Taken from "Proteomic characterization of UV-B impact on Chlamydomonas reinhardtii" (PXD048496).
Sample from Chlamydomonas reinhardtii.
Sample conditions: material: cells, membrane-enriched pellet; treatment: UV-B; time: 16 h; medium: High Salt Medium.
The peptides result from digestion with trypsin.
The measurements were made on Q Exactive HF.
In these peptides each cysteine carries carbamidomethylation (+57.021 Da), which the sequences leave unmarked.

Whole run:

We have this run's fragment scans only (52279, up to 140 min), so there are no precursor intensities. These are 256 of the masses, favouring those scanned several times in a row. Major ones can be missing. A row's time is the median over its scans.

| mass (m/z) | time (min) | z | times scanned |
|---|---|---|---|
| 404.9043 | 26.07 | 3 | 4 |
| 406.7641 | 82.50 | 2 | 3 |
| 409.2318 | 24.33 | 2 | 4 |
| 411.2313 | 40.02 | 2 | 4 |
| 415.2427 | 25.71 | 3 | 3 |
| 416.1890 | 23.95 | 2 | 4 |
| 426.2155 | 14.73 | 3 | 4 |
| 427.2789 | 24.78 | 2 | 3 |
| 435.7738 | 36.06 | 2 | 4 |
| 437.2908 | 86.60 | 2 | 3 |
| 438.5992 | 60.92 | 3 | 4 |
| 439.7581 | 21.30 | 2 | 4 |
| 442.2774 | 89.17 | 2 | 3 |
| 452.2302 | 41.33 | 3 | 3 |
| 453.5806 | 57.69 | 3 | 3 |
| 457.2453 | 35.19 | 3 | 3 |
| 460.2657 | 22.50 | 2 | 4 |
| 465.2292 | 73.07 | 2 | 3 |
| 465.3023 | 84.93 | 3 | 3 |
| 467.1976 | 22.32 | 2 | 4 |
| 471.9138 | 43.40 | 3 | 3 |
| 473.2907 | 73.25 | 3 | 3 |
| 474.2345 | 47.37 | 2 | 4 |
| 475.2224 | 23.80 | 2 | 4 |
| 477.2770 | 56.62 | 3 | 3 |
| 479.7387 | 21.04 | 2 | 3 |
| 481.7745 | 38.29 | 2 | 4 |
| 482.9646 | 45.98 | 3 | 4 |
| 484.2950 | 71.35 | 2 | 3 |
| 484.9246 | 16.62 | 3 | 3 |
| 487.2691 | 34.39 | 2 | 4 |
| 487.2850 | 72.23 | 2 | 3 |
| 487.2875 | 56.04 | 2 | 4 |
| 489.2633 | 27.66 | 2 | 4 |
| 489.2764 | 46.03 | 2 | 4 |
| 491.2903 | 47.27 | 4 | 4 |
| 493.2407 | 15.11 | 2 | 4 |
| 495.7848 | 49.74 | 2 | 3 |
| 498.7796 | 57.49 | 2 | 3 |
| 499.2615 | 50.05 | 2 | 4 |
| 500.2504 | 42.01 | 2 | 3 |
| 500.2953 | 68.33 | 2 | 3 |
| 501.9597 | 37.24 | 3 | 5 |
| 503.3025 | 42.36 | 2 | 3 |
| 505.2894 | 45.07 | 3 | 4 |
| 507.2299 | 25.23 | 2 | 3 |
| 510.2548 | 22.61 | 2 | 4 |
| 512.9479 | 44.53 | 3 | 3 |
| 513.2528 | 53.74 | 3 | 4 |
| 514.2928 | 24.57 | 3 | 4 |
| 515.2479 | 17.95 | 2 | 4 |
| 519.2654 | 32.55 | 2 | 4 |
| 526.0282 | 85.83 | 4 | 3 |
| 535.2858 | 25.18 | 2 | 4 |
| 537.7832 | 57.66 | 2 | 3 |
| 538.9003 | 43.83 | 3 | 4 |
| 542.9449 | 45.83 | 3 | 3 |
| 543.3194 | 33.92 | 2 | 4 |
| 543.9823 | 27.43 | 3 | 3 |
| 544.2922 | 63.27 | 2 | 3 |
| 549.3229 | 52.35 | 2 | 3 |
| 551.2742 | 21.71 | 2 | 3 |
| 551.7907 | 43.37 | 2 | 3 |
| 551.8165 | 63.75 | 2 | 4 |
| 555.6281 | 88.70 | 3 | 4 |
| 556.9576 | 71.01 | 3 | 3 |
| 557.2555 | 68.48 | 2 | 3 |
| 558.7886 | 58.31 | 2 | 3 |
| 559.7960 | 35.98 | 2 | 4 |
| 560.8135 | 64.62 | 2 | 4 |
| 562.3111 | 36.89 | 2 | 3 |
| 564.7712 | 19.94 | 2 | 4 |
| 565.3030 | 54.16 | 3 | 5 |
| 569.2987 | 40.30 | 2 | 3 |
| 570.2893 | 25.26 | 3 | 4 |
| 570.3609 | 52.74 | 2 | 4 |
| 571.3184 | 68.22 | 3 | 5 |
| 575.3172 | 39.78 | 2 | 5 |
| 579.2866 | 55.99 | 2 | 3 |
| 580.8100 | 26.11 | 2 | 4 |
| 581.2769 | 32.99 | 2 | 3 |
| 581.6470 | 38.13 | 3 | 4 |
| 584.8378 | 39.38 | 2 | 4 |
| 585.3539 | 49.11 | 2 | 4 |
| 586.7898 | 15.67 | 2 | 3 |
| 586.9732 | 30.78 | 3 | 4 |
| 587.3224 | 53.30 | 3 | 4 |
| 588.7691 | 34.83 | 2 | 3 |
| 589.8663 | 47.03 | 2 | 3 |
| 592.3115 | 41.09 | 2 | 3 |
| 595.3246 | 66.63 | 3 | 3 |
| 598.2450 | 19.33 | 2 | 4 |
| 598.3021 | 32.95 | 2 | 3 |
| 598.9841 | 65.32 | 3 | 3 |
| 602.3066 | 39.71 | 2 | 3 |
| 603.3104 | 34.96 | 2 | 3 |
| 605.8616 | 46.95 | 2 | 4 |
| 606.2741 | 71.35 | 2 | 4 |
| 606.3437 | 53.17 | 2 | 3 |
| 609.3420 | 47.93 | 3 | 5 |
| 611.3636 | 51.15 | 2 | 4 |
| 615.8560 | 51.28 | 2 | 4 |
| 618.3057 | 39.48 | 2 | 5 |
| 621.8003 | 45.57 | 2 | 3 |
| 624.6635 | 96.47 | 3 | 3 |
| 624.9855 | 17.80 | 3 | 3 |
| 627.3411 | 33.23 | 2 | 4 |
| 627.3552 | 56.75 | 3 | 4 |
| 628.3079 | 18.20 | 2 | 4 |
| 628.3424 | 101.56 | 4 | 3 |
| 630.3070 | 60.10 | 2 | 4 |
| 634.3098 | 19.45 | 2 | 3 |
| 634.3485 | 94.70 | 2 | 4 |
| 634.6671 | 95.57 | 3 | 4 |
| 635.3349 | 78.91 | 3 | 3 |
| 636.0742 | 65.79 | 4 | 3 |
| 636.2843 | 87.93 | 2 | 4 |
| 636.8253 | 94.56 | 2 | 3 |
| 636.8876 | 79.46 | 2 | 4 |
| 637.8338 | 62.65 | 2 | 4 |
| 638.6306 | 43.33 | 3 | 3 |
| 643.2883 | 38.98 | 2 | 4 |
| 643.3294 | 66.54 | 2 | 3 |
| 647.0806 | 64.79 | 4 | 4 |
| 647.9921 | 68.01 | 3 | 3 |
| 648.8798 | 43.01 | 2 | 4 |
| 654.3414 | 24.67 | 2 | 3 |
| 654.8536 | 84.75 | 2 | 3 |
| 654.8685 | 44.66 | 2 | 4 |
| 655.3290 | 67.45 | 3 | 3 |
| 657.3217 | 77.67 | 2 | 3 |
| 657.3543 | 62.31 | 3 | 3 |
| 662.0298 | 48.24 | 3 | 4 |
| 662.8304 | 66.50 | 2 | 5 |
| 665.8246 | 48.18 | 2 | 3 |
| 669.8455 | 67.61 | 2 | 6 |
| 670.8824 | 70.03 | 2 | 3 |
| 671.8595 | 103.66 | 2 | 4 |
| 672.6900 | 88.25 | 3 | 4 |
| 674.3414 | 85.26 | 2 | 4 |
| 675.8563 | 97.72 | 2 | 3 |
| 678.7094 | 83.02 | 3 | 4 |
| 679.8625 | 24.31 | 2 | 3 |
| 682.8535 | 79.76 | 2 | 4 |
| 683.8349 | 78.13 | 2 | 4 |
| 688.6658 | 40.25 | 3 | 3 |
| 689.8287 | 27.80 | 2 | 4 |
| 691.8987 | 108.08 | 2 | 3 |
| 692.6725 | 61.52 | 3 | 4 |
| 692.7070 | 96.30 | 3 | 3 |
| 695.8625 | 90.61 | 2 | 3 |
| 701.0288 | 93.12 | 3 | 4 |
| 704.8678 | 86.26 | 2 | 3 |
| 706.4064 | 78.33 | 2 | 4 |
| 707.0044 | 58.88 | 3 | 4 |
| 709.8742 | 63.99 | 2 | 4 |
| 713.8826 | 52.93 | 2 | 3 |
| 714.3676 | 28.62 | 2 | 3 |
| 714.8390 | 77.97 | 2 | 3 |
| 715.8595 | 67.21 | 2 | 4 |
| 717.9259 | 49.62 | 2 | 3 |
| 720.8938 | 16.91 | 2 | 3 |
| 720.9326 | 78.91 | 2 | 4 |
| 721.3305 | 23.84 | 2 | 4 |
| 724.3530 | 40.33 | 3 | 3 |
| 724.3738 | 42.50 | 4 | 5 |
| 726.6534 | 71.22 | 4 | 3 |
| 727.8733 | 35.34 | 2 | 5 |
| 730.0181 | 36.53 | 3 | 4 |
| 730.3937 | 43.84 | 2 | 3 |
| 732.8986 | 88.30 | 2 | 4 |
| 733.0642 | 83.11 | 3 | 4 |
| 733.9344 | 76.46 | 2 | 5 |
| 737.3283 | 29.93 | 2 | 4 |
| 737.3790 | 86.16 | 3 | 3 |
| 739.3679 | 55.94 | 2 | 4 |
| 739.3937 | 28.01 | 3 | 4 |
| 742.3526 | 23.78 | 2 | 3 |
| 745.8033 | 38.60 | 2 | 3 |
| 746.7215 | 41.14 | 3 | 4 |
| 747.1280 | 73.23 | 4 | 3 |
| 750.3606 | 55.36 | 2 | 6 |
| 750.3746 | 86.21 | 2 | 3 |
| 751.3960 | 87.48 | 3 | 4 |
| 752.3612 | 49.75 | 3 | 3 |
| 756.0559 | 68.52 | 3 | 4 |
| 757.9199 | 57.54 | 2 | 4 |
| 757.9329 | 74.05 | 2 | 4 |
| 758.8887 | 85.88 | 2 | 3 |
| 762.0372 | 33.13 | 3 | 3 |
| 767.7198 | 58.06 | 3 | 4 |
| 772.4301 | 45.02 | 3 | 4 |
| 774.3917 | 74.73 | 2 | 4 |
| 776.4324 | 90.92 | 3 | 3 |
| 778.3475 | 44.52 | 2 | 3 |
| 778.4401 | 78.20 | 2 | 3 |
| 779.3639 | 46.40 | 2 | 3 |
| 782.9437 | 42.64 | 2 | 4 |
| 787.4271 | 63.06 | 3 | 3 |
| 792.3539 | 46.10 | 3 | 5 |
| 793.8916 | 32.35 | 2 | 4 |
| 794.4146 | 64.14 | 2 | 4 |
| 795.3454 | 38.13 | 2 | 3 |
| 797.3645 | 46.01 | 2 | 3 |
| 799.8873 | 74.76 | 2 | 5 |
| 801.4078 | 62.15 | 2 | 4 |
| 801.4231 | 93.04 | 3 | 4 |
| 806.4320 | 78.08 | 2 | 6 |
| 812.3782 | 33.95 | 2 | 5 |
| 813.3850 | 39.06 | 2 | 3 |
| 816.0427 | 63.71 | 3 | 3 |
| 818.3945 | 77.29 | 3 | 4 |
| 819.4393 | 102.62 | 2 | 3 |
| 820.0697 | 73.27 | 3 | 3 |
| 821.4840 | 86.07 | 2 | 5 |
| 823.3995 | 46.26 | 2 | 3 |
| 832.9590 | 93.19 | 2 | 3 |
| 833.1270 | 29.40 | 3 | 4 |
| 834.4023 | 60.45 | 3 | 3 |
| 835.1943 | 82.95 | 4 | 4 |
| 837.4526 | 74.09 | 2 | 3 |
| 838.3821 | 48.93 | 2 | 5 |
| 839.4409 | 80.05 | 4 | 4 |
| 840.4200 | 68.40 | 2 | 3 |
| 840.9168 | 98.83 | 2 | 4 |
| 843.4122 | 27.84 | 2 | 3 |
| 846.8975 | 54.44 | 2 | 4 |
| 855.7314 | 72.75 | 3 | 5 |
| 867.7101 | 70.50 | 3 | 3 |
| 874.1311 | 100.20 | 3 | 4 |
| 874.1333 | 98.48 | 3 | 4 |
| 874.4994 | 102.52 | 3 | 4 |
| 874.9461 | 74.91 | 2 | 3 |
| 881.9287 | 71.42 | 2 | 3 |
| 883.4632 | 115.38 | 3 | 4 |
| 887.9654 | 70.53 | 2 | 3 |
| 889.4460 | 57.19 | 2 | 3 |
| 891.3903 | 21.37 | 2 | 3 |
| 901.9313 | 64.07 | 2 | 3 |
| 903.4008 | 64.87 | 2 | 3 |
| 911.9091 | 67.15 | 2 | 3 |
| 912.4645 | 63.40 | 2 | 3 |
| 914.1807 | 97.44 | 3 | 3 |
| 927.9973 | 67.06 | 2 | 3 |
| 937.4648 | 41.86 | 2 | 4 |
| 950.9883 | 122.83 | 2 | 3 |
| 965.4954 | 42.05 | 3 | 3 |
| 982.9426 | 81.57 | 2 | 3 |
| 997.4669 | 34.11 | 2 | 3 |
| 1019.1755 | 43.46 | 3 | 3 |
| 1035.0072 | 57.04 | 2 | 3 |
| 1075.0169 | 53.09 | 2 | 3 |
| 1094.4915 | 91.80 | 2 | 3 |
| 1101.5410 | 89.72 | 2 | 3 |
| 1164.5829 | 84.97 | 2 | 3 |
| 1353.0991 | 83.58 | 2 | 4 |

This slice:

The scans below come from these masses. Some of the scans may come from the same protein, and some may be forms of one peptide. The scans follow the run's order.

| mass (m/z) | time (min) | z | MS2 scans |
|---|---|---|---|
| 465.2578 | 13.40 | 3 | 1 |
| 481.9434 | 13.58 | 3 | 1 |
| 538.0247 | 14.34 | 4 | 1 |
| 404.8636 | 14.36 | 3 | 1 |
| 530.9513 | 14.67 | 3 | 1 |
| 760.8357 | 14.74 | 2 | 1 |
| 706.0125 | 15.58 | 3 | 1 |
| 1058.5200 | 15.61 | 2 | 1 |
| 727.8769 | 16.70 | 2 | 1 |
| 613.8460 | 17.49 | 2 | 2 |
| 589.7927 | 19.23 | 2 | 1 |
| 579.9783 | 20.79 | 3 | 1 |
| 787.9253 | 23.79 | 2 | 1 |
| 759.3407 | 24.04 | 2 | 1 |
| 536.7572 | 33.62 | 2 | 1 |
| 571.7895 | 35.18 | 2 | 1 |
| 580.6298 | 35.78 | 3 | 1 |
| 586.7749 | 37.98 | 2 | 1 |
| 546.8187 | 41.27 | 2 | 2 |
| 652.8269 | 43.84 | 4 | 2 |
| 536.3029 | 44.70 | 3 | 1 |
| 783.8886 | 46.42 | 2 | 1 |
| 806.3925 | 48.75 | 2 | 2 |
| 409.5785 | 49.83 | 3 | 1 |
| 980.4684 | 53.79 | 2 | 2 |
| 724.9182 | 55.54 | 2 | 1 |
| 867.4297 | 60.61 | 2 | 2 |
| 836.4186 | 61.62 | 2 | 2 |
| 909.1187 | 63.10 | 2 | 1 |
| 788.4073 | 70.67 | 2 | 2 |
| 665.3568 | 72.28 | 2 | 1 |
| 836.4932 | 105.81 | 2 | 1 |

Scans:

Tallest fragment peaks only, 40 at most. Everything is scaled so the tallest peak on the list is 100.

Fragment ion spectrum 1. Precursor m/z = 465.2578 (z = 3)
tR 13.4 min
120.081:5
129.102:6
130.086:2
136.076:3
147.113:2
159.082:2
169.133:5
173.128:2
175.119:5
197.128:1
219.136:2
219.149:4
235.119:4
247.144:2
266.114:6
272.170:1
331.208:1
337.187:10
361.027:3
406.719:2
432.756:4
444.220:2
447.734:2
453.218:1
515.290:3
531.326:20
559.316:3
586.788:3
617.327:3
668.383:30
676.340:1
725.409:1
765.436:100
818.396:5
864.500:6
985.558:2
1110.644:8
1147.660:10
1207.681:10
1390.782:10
Explained peaks: 175.119 [y1] | 531.326 [y4] | 668.383 [y5] | 765.436 [y6] | 864.500 [y7] | 432.756 [y7++] | 1110.644 [y9] | 1207.681 [y10] | 266.114 [b3-H2O] | 169.133 [int(PV-CO)] | 197.128 [int(PV)] | 219.149 [int(VF-CO)] | 235.119 [int(PH)] | 247.144 [int(VF)] | 120.081 [imm(F)]
Best hit: EGPVFVPHKVER - secure
Protein: MI domain-containing protein (CHLRE_17g696250v5, A0A2K3CNL9)

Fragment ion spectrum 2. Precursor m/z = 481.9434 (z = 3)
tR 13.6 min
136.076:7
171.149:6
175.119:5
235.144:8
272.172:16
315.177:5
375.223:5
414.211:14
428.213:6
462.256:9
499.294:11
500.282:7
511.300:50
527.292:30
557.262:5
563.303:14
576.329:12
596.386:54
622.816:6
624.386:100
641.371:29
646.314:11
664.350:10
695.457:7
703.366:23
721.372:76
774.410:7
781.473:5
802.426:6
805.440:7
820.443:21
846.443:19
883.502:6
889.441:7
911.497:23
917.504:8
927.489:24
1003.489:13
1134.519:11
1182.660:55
Explained peaks: 375.223 [y3] | 462.256 [y4] | 563.303 [y5] | 664.350 [y6] | 721.372 [y7] | 820.443 [y8] | 315.177 [b3] | 511.300 [b5] | 624.386 [b6] | 703.366 [y7-H2O] | 802.426 [y8-H2O] | 576.329 [b12-NH3++] | 596.386 [a6]
Best hit: TGRPVLVGTTSVEK - secure
Protein: Protein translocase subunit SecA (CHLRE_12g517900v5, A0A2K3D3X9)

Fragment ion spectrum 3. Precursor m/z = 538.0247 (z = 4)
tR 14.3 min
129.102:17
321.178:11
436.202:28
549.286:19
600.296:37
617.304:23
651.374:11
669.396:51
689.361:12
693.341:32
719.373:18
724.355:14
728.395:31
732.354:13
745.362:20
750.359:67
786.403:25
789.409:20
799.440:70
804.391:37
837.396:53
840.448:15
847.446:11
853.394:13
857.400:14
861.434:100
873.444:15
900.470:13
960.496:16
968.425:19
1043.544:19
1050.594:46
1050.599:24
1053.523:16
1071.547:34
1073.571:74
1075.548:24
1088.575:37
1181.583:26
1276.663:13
Explained peaks: 321.178 [y3] | 436.202 [y4] | 549.286 [y5] | 693.341 [y7] | 750.359 [y8] | 837.396 [y9] | 857.400 [b8] | 1071.547 [b10] | 600.296 [b11++] | 129.102 [y1-H2O] | 732.354 [y8-H2O] | 1053.523 [b10-H2O] | 1181.583 [b11-H2O] | 1043.544 [a10]
Best hit: GSDRDKPTTLQLSGGSIDSSK - probable
Protein: Methyltransferase (CHLRE_12g500500v5, A0A2K3D3B1)

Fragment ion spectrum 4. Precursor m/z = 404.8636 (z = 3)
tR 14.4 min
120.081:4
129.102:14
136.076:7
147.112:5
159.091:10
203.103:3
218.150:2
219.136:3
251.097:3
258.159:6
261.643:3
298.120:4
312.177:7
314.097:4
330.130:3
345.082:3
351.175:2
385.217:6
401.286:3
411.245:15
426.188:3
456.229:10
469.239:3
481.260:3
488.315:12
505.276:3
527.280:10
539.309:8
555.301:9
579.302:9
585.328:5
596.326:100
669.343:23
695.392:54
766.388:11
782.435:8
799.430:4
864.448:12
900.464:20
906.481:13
Explained peaks: 312.177 [y2] | 411.245 [y3] | 539.309 [y4] | 596.326 [y5] | 695.392 [y6] | 261.643 [y4-NH3++] | 579.302 [y5-NH3] | 864.448 [y7-NH3] | 314.097 [b3-H2O] | 159.091 [imm(W)]
Best hit: DSEWVGQVHR - secure
Protein: Protein translocase subunit SecA (CHLRE_12g517900v5, A0A2K3D3X9)

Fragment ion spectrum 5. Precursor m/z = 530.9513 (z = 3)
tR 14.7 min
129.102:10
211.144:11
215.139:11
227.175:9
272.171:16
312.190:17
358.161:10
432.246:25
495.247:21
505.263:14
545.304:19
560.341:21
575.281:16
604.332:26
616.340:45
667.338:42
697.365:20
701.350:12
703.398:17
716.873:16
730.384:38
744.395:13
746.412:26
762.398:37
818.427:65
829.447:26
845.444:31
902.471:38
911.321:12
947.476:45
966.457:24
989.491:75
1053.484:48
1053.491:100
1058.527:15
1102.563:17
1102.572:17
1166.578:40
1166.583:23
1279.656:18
Explained peaks: 432.246 [y4] | 560.341 [y5] | 762.398 [y7] | 966.457 [y9] | 1053.491 [y10] | 1166.578 [y11] | 1279.656 [y12] | 312.190 [b3] | 829.447 [b8] | 129.102 [y1-H2O] | 744.395 [y7-H2O] | 989.491 [y10-CH4SO] | 1102.572 [y11-CH4SO] | 575.281 [y11-NH3++]
Best hit: TPLIISGM[Oxidation]SDKPSTK - secure
Protein: Protein translocase subunit SecA (CHLRE_12g517900v5, A0A2K3D3X9)

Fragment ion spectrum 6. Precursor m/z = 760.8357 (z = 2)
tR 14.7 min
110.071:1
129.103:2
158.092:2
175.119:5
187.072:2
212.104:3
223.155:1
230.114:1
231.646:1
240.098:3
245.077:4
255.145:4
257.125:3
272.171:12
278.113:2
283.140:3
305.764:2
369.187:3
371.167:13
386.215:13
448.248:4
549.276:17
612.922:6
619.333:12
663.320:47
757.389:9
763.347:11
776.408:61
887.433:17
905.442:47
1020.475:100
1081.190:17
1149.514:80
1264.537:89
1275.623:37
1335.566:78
Explained peaks: 175.119 [y1] | 272.171 [y2] | 386.215 [y3] | 549.276 [y4] | 663.320 [y5] | 776.408 [y6] | 905.442 [y7] | 1020.475 [y8] | 1149.514 [y9] | 1264.537 [y10] | 1335.566 [y11] | 257.125 [b3] | 255.145 [y2-NH3] | 369.187 [y3-NH3] | 887.433 [y7-H2O] | 240.098 [b3-NH3] | 158.092 [a2] | 187.072 [int(AD)] | 212.104 [int(NP)] | 245.077 [int(DE)] | 278.113 [int(NY)]
Best hit: ANADEDELNYNPR - secure
Protein: Ubiquitin thioesterase OTU (CHLRE_06g274700v5, A0A2K3DNK4)

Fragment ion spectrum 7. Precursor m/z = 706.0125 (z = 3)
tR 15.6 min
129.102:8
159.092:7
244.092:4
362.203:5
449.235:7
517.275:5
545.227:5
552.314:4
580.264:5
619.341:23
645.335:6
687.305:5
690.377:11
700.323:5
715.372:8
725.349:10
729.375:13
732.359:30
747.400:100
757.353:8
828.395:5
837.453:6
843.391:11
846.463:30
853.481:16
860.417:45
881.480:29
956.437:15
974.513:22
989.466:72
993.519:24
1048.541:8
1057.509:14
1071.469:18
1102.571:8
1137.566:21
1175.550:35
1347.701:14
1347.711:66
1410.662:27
Explained peaks: 362.203 [y4] | 449.235 [y5] | 619.341 [y7] | 690.377 [y8] | 747.400 [y9] | 846.463 [y10] | 974.513 [y12] | 1102.571 [y14] | 244.092 [b3] | 1071.469 [b14] | 129.102 [y1-H2O]
Best hit: ADGAPTAASGSGAGAGAVGAGLSGGTK - probable
Protein: Ubiquitin thioesterase OTU (CHLRE_06g274700v5, A0A2K3DNK4)
Probably co-isolated: AYWEQSQAEAAR (2+, m/z 705.32): 517.275 [y5] | 645.335 [y6] | 732.359 [y7] | 860.417 [y8] | 989.466 [y9]

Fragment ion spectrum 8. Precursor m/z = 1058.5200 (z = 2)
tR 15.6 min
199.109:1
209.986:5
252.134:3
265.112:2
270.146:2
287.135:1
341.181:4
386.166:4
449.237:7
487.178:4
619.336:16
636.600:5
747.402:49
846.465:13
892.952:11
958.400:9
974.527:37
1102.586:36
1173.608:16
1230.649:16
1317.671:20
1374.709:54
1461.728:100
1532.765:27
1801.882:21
Same neutral mass as scan 7, in a different charge state and at about the same time. Shared peaks include that scan's y5, y7, y9, y10, y12 and y14.
Explained peaks: 449.237 [y5] | 619.336 [y7] | 747.402 [y9] | 846.465 [y10] | 974.527 [y12] | 1102.586 [y14] | 1173.608 [y15] | 1230.649 [y16] | 1317.671 [y17] | 1374.709 [y18] | 1461.728 [y19] | 1532.765 [y20] | 1801.882 [y23] | 892.952 [y23-NH3++] | 199.109 [int(PT)] | 252.134 [int(APT-H2O)] | 270.146 [int(APT)] | 287.135 [int(AASG)] | 341.181 [int(APTA)]
Best hit: ADGAPTAASGSGAGAGAVGAGLSGGTK - secure
Protein: Ubiquitin thioesterase OTU (CHLRE_06g274700v5, A0A2K3DNK4)

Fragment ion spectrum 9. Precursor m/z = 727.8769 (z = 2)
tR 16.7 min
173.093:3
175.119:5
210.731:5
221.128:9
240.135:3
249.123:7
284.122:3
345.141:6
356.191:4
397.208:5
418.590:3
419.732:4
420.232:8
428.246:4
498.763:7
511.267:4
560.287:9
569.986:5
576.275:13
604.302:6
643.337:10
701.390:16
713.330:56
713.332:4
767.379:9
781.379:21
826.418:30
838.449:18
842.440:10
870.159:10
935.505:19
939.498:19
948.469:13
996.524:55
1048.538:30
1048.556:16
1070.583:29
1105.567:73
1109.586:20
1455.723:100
Explained peaks: 175.119 [y1] | 576.275 [y5] | 713.332 [y6] | 826.418 [y7] | 939.498 [y8] | 996.524 [y9] | 498.763 [y9++] | 173.093 [b2] | 345.141 [b4] | 935.505 [b10] | 604.302 [y11-NH3++]
Best hit: TAGDLGLIHGTNER via the M+1 peak - secure
Protein: Peptidase M20 dimerisation domain-containing protein (CHLRE_12g508500v5, A8IKB4)

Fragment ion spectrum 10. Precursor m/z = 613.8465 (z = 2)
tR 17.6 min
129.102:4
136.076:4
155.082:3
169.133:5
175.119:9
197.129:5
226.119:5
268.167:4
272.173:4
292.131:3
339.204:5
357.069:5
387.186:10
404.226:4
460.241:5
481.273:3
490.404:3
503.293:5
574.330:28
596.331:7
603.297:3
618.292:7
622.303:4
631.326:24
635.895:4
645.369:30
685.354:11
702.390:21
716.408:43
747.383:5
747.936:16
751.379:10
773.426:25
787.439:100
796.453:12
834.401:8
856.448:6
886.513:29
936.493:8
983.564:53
Explained peaks: 175.119 [y1] | 404.226 [y4] | 503.293 [y5] | 574.330 [y6] | 645.369 [y7] | 716.408 [y8] | 787.439 [y9] | 886.513 [y10] | 983.564 [y11] | 155.082 [b2-H2O] | 226.119 [b3-H2O] | 169.133 [int(PV-CO)] | 197.129 [int(PV)] | 268.167 [int(APV)] | 339.204 [int(APVA)]
Best hit: ATAPVAAAAVAASR - secure
Protein: MI domain-containing protein (CHLRE_17g696250v5, A0A2K3CNL9)

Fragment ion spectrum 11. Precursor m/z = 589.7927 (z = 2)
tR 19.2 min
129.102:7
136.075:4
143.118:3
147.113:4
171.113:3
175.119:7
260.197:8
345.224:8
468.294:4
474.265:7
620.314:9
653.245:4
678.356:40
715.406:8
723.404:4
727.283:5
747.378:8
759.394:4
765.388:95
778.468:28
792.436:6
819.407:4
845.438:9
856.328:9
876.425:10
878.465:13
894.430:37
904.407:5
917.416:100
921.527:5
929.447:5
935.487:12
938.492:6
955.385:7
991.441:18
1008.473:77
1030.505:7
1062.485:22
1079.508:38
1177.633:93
Explained peaks: 175.119 [y1] | 345.224 [y3] | 474.265 [y4] | 678.356 [y6] | 765.388 [y7] | 894.430 [y8] | 1008.473 [y9] | 1079.508 [y10] | 171.113 [b2] | 747.378 [y7-H2O] | 876.425 [y8-H2O] | 991.441 [y9-NH3] | 1062.485 [y10-NH3] | 143.118 [a2]
Best hit: VANESGFEGLR - secure
Protein: Protein translocase subunit SecA (CHLRE_12g517900v5, A0A2K3D3X9)

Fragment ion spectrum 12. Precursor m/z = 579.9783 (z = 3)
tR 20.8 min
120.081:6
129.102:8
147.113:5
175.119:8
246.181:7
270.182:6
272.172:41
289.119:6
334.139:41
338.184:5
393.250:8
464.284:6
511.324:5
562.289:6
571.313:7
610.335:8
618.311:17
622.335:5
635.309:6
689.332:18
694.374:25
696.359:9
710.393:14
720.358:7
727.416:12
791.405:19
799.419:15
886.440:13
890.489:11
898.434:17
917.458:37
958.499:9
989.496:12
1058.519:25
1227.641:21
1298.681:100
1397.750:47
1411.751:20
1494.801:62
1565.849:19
Compared with scan 10, this peptide measures about 511.23 Da heavier. Recurring here: that scan's y1. Moved by the same mass: that scan's y8 to 1227.641 (y12 here), y9 to 1298.681 (y13 here), y10 to 1397.750 (y14 here), y11 to 1494.801 (y15 here).
Explained peaks: 175.119 [y1] | 272.172 [y2] | 1227.641 [y12] | 1298.681 [y13] | 1397.750 [y14] | 1494.801 [y15] | 1565.849 [y16] | 898.434 [y8-NH3]
Best hit: ATAPVAAAAVAASREEPR - probable
Protein: MI domain-containing protein (CHLRE_17g696250v5, A0A2K3CNL9)

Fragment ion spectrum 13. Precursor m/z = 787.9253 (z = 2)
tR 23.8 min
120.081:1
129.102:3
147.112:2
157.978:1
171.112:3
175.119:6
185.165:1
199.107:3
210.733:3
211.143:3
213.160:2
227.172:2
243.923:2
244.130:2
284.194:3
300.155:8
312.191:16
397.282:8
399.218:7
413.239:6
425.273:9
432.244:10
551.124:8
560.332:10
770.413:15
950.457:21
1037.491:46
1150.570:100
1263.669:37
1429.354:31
Compared with scan 5, this peptide measures about 16.00 Da lighter. Shared peaks include that scan's b3 and y4. Moved by the same mass: that scan's y9 to 950.457, y10 to 1037.491, y11 to 1150.570, y12 to 1263.669.
Explained peaks: 147.112 [y1] | 432.244 [y4] | 950.457 [y9] | 1037.491 [y10] | 1150.570 [y11] | 1263.669 [y12] | 199.107 [b2] | 312.191 [b3] | 425.273 [b4] | 129.102 [y1-H2O] | 171.112 [a2] | 284.194 [a3] | 397.282 [a4] | 211.143 [int(PL)] | 227.172 [int(LI)] | 244.130 [int(DK)]
Best hit: TPLIISGMSDKPSTK - secure
Protein: Protein translocase subunit SecA (CHLRE_12g517900v5, A0A2K3D3X9)

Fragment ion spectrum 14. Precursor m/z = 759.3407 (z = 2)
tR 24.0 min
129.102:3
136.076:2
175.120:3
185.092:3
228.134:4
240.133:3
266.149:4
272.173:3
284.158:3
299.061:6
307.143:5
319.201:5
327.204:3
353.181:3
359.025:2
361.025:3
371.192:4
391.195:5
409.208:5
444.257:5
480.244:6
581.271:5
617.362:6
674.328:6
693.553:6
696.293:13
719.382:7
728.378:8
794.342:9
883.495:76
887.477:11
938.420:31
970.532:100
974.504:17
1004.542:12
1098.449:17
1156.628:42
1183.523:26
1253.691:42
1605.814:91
Explained peaks: no ion series assigned
Best hit: no peptide assigned

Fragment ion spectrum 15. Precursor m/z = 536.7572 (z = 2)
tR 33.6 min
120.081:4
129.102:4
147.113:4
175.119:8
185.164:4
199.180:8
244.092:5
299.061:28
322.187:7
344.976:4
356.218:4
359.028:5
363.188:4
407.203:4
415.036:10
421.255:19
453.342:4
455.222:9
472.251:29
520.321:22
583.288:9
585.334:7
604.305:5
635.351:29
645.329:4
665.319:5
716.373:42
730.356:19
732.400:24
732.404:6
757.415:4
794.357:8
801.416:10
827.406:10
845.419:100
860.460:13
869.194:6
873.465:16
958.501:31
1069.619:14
Explained peaks: 175.119 [y1] | 322.187 [y2] | 421.255 [y3] | 520.321 [y4] | 635.351 [y5] | 732.404 [y6] | 120.081 [imm(F)]
Best hit: [Gln->pyro-Glu]-QDNPDVVFR - secure
Protein: Protein translocase subunit SecA (CHLRE_12g517900v5, A0A2K3D3X9)

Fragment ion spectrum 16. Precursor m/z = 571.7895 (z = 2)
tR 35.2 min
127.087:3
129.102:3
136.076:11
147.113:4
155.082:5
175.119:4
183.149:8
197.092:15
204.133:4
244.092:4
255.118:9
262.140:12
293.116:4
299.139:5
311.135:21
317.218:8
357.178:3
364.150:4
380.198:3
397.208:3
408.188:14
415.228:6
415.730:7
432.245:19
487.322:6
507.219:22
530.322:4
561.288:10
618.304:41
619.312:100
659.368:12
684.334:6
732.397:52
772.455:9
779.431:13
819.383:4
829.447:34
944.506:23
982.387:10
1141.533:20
Explained peaks: 147.113 [y1] | 204.133 [y2] | 317.218 [y3] | 487.322 [y5] | 779.431 [y7] | 364.150 [b3] | 129.102 [y1-H2O] | 136.076 [imm(Y)]
Best hit: EAYYEAVLGK - probable
Protein: Uncharacterized protein (CHLRE_12g532100v5, A0A2K3D4W3)

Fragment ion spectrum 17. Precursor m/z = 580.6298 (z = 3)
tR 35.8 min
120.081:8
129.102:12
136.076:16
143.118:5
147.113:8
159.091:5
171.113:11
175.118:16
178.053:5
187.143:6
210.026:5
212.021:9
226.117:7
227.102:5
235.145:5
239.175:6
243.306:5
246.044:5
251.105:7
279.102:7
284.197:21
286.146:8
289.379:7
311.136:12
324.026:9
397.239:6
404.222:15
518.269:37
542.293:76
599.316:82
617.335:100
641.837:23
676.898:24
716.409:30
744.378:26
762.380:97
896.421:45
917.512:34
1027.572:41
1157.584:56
Explained peaks: 175.118 [y1] | 404.222 [y3] | 518.269 [y4] | 617.335 [y5] | 716.409 [y6] | 896.421 [b7] | 286.146 [y2-NH3] | 599.316 [y5-H2O] | 226.117 [b2-NH3] | 120.081 [imm(F)] | 136.076 [imm(Y)]
Best hit: KNLFDYDQVVNTQR - probable
Protein: Protein translocase subunit SecA (CHLRE_12g517900v5, A0A2K3D3X9)

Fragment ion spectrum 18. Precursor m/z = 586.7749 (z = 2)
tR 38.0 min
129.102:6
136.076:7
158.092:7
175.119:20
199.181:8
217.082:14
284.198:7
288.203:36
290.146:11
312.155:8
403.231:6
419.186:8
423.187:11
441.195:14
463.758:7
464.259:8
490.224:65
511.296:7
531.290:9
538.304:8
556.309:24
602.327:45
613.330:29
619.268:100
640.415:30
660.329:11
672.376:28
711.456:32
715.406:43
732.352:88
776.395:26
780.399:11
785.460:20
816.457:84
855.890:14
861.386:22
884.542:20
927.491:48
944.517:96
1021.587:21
Explained peaks: 175.119 [y1] | 290.146 [y2] | 419.186 [y3] | 490.224 [y4] | 619.268 [y5] | 732.352 [y6] | 861.386 [y7] | 312.155 [b3] | 441.195 [b4] | 158.092 [y1-NH3] | 423.187 [b4-H2O]
Best hit: [Gln->pyro-Glu]-QLSELEAEDR - secure
Protein: Protein translocase subunit SecA (CHLRE_12g517900v5, A0A2K3D3X9)
Probably co-isolated: LIQTLAQDLR (2+, m/z 585.85): 288.203 [y2] | 403.231 [y3] | 531.290 [y4] | 602.327 [y5] | 715.406 [y6] | 816.457 [y7] | 944.517 [y8]

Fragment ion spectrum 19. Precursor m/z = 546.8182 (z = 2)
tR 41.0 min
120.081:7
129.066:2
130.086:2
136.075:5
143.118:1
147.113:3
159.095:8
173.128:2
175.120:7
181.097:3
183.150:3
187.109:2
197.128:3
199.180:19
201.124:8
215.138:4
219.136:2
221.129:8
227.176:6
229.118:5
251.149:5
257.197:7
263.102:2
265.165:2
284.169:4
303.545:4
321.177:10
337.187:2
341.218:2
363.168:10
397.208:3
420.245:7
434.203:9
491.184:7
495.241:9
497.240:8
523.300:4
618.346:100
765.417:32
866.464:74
Explained peaks: 147.113 [y1] | 321.177 [y3] | 420.245 [y4] | 618.346 [y6] | 765.417 [y7] | 866.464 [y8] | 227.176 [b2] | 130.086 [y1-NH3] | 199.180 [a2] | 173.128 [int(TV-CO)] | 187.109 [int(VS)] | 197.128 [int(LT-H2O)] | 201.124 [int(TV)] | 215.138 [int(LT)] | 120.081 [imm(F)]
Best hit: LLTFPTVSSK - secure
Protein: Peptidase M20 dimerisation domain-containing protein (CHLRE_12g508500v5, A8IKB4)

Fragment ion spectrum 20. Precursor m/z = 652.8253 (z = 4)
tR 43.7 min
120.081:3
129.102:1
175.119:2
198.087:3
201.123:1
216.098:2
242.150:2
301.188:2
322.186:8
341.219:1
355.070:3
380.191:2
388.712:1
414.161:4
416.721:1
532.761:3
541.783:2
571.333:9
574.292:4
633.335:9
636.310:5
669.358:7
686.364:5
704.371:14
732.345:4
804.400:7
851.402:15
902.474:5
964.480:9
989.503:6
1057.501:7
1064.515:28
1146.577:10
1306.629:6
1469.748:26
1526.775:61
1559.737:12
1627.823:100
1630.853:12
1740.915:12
Explained peaks: 175.119 [y1] | 322.186 [y2] | 633.335 [y5] | 380.191 [b3] | 704.371 [b6] | 902.474 [b8] | 1146.577 [b10] | 1559.737 [b14] | 1057.501 [y19-H2O++] | 686.364 [b6-H2O] | 120.081 [imm(F)]
Best hit: EIHPNLPTFPSNDPSSNKPVDFR - probable
Protein: MI domain-containing protein (CHLRE_17g696250v5, A0A2K3CNL9)

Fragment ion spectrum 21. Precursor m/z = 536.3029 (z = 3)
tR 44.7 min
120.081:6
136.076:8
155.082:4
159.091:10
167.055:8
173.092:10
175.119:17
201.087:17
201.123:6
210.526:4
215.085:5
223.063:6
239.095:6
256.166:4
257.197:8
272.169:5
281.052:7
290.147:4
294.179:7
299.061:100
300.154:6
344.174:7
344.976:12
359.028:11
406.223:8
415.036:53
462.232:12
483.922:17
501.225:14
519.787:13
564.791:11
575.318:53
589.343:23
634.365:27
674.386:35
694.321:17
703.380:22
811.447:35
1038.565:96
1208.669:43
Explained peaks: 175.119 [y1] | 462.232 [y4] | 575.318 [y5] | 674.386 [y6] | 811.447 [y7] | 406.223 [y7++] | 1038.565 [y10] | 519.787 [y10++] | 1208.669 [y12] | 201.087 [b2] | 300.154 [b3] | 173.092 [a2] | 256.166 [int(VVG)]
Best hit: AEVVGLGGLHVIGTER - secure
Protein: Protein translocase subunit SecA (CHLRE_12g517900v5, A0A2K3D3X9)

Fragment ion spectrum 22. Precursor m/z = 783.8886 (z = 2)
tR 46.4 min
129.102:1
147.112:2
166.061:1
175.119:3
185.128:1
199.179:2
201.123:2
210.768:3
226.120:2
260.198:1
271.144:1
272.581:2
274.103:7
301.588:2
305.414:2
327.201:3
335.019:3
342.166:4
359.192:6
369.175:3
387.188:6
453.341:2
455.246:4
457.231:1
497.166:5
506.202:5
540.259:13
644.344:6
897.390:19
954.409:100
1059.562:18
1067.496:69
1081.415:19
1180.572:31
Explained peaks: 175.119 [y1] | 540.259 [y4] | 897.390 [y8] | 954.409 [y9] | 1067.496 [y10] | 1180.572 [y11] | 274.103 [b3] | 387.188 [b4] | 369.175 [b4-H2O] | 359.192 [a4]
Best hit: GTDILLGGNADYMAR - probable
Protein: Protein translocase subunit SecA (CHLRE_12g517900v5, A0A2K3D3X9)

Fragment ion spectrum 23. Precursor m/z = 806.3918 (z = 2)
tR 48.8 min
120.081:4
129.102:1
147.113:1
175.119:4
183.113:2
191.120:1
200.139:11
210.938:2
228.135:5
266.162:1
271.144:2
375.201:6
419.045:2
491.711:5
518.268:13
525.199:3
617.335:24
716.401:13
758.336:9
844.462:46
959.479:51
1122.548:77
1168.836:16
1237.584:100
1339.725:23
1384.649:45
Relative to scan 17, the neutral mass is about 128.10 Da lighter. Recurring here: that scan's y1, y4, y5 and y6.
Explained peaks: 175.119 [y1] | 518.268 [y4] | 617.335 [y5] | 716.401 [y6] | 844.462 [y7] | 959.479 [y8] | 1122.548 [y9] | 1237.584 [y10] | 1384.649 [y11] | 228.135 [b2] | 375.201 [b3] | 200.139 [a2] | 120.081 [imm(F)]
Best hit: NLFDYDQVVNTQR - secure
Protein: Protein translocase subunit SecA (CHLRE_12g517900v5, A0A2K3D3X9)

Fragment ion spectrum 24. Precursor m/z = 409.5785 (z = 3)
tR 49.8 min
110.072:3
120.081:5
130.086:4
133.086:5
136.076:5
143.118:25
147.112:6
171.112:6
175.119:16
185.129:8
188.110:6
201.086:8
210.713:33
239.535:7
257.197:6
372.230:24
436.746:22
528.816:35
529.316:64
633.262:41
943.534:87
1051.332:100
Explained peaks: 175.119 [y1] | 372.230 [y6++] | 436.746 [y7++] | 943.534 [y8] | 528.816 [y9++] | 171.112 [b2] | 143.118 [a2] | 185.129 [int(LA)] | 201.086 [int(AE)]
Best hit: GILAEIGELRR - secure
Protein: BRO1 domain-containing protein (CHLRE_01g004350v5, A0A2K3E4X9)

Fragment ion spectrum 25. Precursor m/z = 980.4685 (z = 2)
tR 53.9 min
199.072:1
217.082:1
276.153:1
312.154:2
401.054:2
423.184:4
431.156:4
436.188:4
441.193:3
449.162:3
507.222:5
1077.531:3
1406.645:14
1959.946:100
Against scan 18, the neutral mass is about 787.39 Da heavier. Recurring here: scan 18's b3 and b4. Shifted by that mass: scan 18's y2 to 1077.531 (y9 here), y5 to 1406.645 (y12 here).
Explained peaks: 276.153 [y2] | 436.188 [y3] | 507.222 [y4] | 1077.531 [y9] | 1406.645 [y12] | 312.154 [b3] | 441.193 [b4] | 423.184 [b4-H2O]
Best hit: [Gln->pyro-Glu]-QLSELEAEDRLSVACEK - probable
Protein: Protein translocase subunit SecA (CHLRE_12g517900v5, A0A2K3D3X9)

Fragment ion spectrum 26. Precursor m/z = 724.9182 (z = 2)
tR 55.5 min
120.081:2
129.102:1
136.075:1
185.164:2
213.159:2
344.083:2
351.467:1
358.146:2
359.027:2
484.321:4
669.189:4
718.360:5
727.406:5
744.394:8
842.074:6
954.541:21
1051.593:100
Explained peaks: 484.321 [y4] | 954.541 [y8] | 1051.593 [y9] | 213.159 [b2] | 185.164 [a2]
Best hit: LVGQPPLMEPVLR - probable
Protein: Uncharacterized protein (CHLRE_16g649350v5, A0A2K3CST8)

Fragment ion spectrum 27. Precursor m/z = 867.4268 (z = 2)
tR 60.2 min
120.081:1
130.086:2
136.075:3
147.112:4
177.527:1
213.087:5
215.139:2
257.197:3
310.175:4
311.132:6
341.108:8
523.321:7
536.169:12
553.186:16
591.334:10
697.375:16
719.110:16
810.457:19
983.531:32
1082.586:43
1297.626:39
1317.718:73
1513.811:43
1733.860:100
Explained peaks: 147.112 [y1] | 310.175 [y2] | 983.531 [y7] | 1082.586 [y8] | 591.334 [y9++] | 697.375 [y11++] | 341.108 [b3] | 553.186 [b5] | 130.086 [y1-NH3] | 120.081 [imm(F)] | 136.075 [imm(Y)]
Best hit: [Gln->pyro-Glu]-QDNPDVVFRLEQYK - probable
Protein: Protein translocase subunit SecA (CHLRE_12g517900v5, A0A2K3D3X9)

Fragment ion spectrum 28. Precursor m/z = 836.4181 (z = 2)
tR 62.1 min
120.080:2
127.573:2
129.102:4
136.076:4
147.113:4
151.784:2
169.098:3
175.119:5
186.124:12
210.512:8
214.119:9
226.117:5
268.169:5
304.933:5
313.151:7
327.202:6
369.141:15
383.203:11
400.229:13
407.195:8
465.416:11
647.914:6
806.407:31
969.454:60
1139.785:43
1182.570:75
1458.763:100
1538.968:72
Explained peaks: 175.119 [y1] | 400.229 [y3] | 969.454 [y7] | 1182.570 [y9] | 214.119 [b2] | 327.202 [b3] | 383.203 [y3-NH3] | 186.124 [a2] | 226.117 [int(QP)] | 120.080 [imm(F)] | 136.076 [imm(Y)]
Best hit: NVIYNVYMFQPQR - secure
Protein: Protein translocase subunit SecA (CHLRE_12g517900v5, A0A2K3D3X9)

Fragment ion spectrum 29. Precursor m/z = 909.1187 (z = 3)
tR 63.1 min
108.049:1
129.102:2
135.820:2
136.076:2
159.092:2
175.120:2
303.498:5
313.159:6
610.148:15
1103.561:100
Explained peaks: no ion series assigned
Best hit: unknown

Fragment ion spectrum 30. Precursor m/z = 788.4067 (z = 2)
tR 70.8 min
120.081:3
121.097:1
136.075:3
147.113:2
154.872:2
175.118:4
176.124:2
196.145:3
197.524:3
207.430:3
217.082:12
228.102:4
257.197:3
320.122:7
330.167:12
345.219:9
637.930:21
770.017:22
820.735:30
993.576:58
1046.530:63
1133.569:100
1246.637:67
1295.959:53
Explained peaks: 175.118 [y1] | 345.219 [y3] | 1046.530 [y9] | 1133.569 [y10] | 1246.637 [y11] | 217.082 [b2] | 330.167 [b3]
Best hit: SEILSAMLQEEGIR - probable
Protein: Protein translocase subunit SecA (CHLRE_12g517900v5, A0A2K3D3X9)

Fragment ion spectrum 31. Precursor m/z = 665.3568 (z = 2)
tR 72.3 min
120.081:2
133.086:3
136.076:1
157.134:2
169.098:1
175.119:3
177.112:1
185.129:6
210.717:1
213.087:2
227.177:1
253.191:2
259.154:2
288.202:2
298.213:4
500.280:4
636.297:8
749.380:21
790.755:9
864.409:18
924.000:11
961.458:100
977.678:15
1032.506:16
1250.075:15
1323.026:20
Explained peaks: 175.119 [y1] | 636.297 [y5] | 749.380 [y6] | 864.409 [y7] | 961.458 [y8] | 1032.506 [y9] | 185.129 [b2] | 298.213 [b3] | 157.134 [a2] | 169.098 [int(AP)] | 213.087 [int(PD)] | 227.177 [int(LL)]
Best hit: ALLAPDLAQMMR - secure
Protein: Protein translocase subunit SecA (CHLRE_12g517900v5, A0A2K3D3X9)

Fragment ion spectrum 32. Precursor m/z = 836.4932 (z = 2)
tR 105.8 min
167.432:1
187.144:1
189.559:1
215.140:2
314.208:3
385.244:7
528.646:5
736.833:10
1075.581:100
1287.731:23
Explained peaks: 1075.581 [y10] | 1287.731 [y12] | 215.140 [b2] | 314.208 [b3] | 385.244 [b4] | 187.144 [a2]
Best hit: TLVAVLPAYLNALTGR - probable
Protein: Protein translocase subunit SecA (CHLRE_12g517900v5, A0A2K3D3X9)

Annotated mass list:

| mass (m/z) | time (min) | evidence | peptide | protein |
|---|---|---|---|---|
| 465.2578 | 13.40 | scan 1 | EGPVFVPHKVER | MI domain-containing protein (A0A2K3CNL9) |
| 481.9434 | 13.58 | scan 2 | TGRPVLVGTTSVEK | Protein translocase subunit SecA (A0A2K3D3X9) |
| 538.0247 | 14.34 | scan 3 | GSDRDKPTTLQLSGGSIDSSK | Methyltransferase (A0A2K3D3B1) |
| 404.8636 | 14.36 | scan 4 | DSEWVGQVHR | Protein translocase subunit SecA (A0A2K3D3X9) |
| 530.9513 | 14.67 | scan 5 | TPLIISGM[Oxidation]SDKPSTK | Protein translocase subunit SecA (A0A2K3D3X9) |
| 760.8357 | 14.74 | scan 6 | ANADEDELNYNPR | Ubiquitin thioesterase OTU (A0A2K3DNK4) |
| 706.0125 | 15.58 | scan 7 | ADGAPTAASGSGAGAGAVGAGLSGGTK | Ubiquitin thioesterase OTU (A0A2K3DNK4) |
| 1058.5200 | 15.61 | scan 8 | ADGAPTAASGSGAGAGAVGAGLSGGTK | Ubiquitin thioesterase OTU (A0A2K3DNK4) |
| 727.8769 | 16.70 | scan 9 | TAGDLGLIHGTNER via the M+1 peak | Peptidase M20 dimerisation domain-containing protein (A8IKB4) |
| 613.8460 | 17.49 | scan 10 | ATAPVAAAAVAASR | MI domain-containing protein (A0A2K3CNL9) |
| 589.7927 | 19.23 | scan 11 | VANESGFEGLR | Protein translocase subunit SecA (A0A2K3D3X9) |
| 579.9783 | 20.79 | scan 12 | ATAPVAAAAVAASREEPR | MI domain-containing protein (A0A2K3CNL9) |
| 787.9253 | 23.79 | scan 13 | TPLIISGMSDKPSTK | Protein translocase subunit SecA (A0A2K3D3X9) |
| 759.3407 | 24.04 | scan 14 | not assigned | - |
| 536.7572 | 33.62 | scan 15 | [Gln->pyro-Glu]-QDNPDVVFR | Protein translocase subunit SecA (A0A2K3D3X9) |
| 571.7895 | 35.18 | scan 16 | EAYYEAVLGK | Uncharacterized protein (A0A2K3D4W3) |
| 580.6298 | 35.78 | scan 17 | KNLFDYDQVVNTQR | Protein translocase subunit SecA (A0A2K3D3X9) |
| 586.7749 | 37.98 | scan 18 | [Gln->pyro-Glu]-QLSELEAEDR | Protein translocase subunit SecA (A0A2K3D3X9) |
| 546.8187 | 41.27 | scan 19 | LLTFPTVSSK | Peptidase M20 dimerisation domain-containing protein (A8IKB4) |
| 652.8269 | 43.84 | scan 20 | EIHPNLPTFPSNDPSSNKPVDFR | MI domain-containing protein (A0A2K3CNL9) |
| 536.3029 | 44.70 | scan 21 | AEVVGLGGLHVIGTER | Protein translocase subunit SecA (A0A2K3D3X9) |
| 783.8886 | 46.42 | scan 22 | GTDILLGGNADYMAR | Protein translocase subunit SecA (A0A2K3D3X9) |
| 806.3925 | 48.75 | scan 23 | NLFDYDQVVNTQR | Protein translocase subunit SecA (A0A2K3D3X9) |
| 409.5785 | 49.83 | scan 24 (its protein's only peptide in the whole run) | GILAEIGELRR | BRO1 domain-containing protein (A0A2K3E4X9) (rests on one peptide) |
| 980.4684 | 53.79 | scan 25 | [Gln->pyro-Glu]-QLSELEAEDRLSVACEK | Protein translocase subunit SecA (A0A2K3D3X9) |
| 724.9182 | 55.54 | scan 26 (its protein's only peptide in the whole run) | LVGQPPLMEPVLR | Uncharacterized protein (A0A2K3CST8) (rests on one peptide) |
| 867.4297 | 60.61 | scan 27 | [Gln->pyro-Glu]-QDNPDVVFRLEQYK | Protein translocase subunit SecA (A0A2K3D3X9) |
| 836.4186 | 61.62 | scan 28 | NVIYNVYMFQPQR | Protein translocase subunit SecA (A0A2K3D3X9) |
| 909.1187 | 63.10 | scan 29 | not assigned | - |
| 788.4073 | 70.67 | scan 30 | SEILSAMLQEEGIR | Protein translocase subunit SecA (A0A2K3D3X9) |
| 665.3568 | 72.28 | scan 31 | ALLAPDLAQMMR | Protein translocase subunit SecA (A0A2K3D3X9) |
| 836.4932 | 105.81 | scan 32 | TLVAVLPAYLNALTGR | Protein translocase subunit SecA (A0A2K3D3X9) |

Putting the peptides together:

- Scans 1, 10, 12 and 20: 4 peptides of MI domain-containing protein (CHLRE_17g696250v5, A0A2K3CNL9). These scans cover residues 178-189, 1176-1198 and 1534-1551 of its 1774 residues.
- Scans 2, 4, 5, 11, 13, 15, 17, 18, 21, 22, 23, 25, 27, 28, 30, 31 and 32: 16 peptides of Protein translocase subunit SecA (CHLRE_12g517900v5, A0A2K3D3X9). These scans cover residues 174-189, 204-213, 289-303, 470-483, 497-524, 561-575, 644-660, 691-706, 787-800, 810-821, 872-882 and 970-982 of its 1029 residues.
- Scans 6, 7 and 8: 2 peptides of Ubiquitin thioesterase OTU (CHLRE_06g274700v5, A0A2K3DNK4). These scans cover residues 260-272 and 388-414 of its 448 residues.
- Scans 9 and 19: 2 peptides of Peptidase M20 dimerisation domain-containing protein (CHLRE_12g508500v5, A8IKB4). These scans cover residues 57-66 and 486-499 of its 537 residues.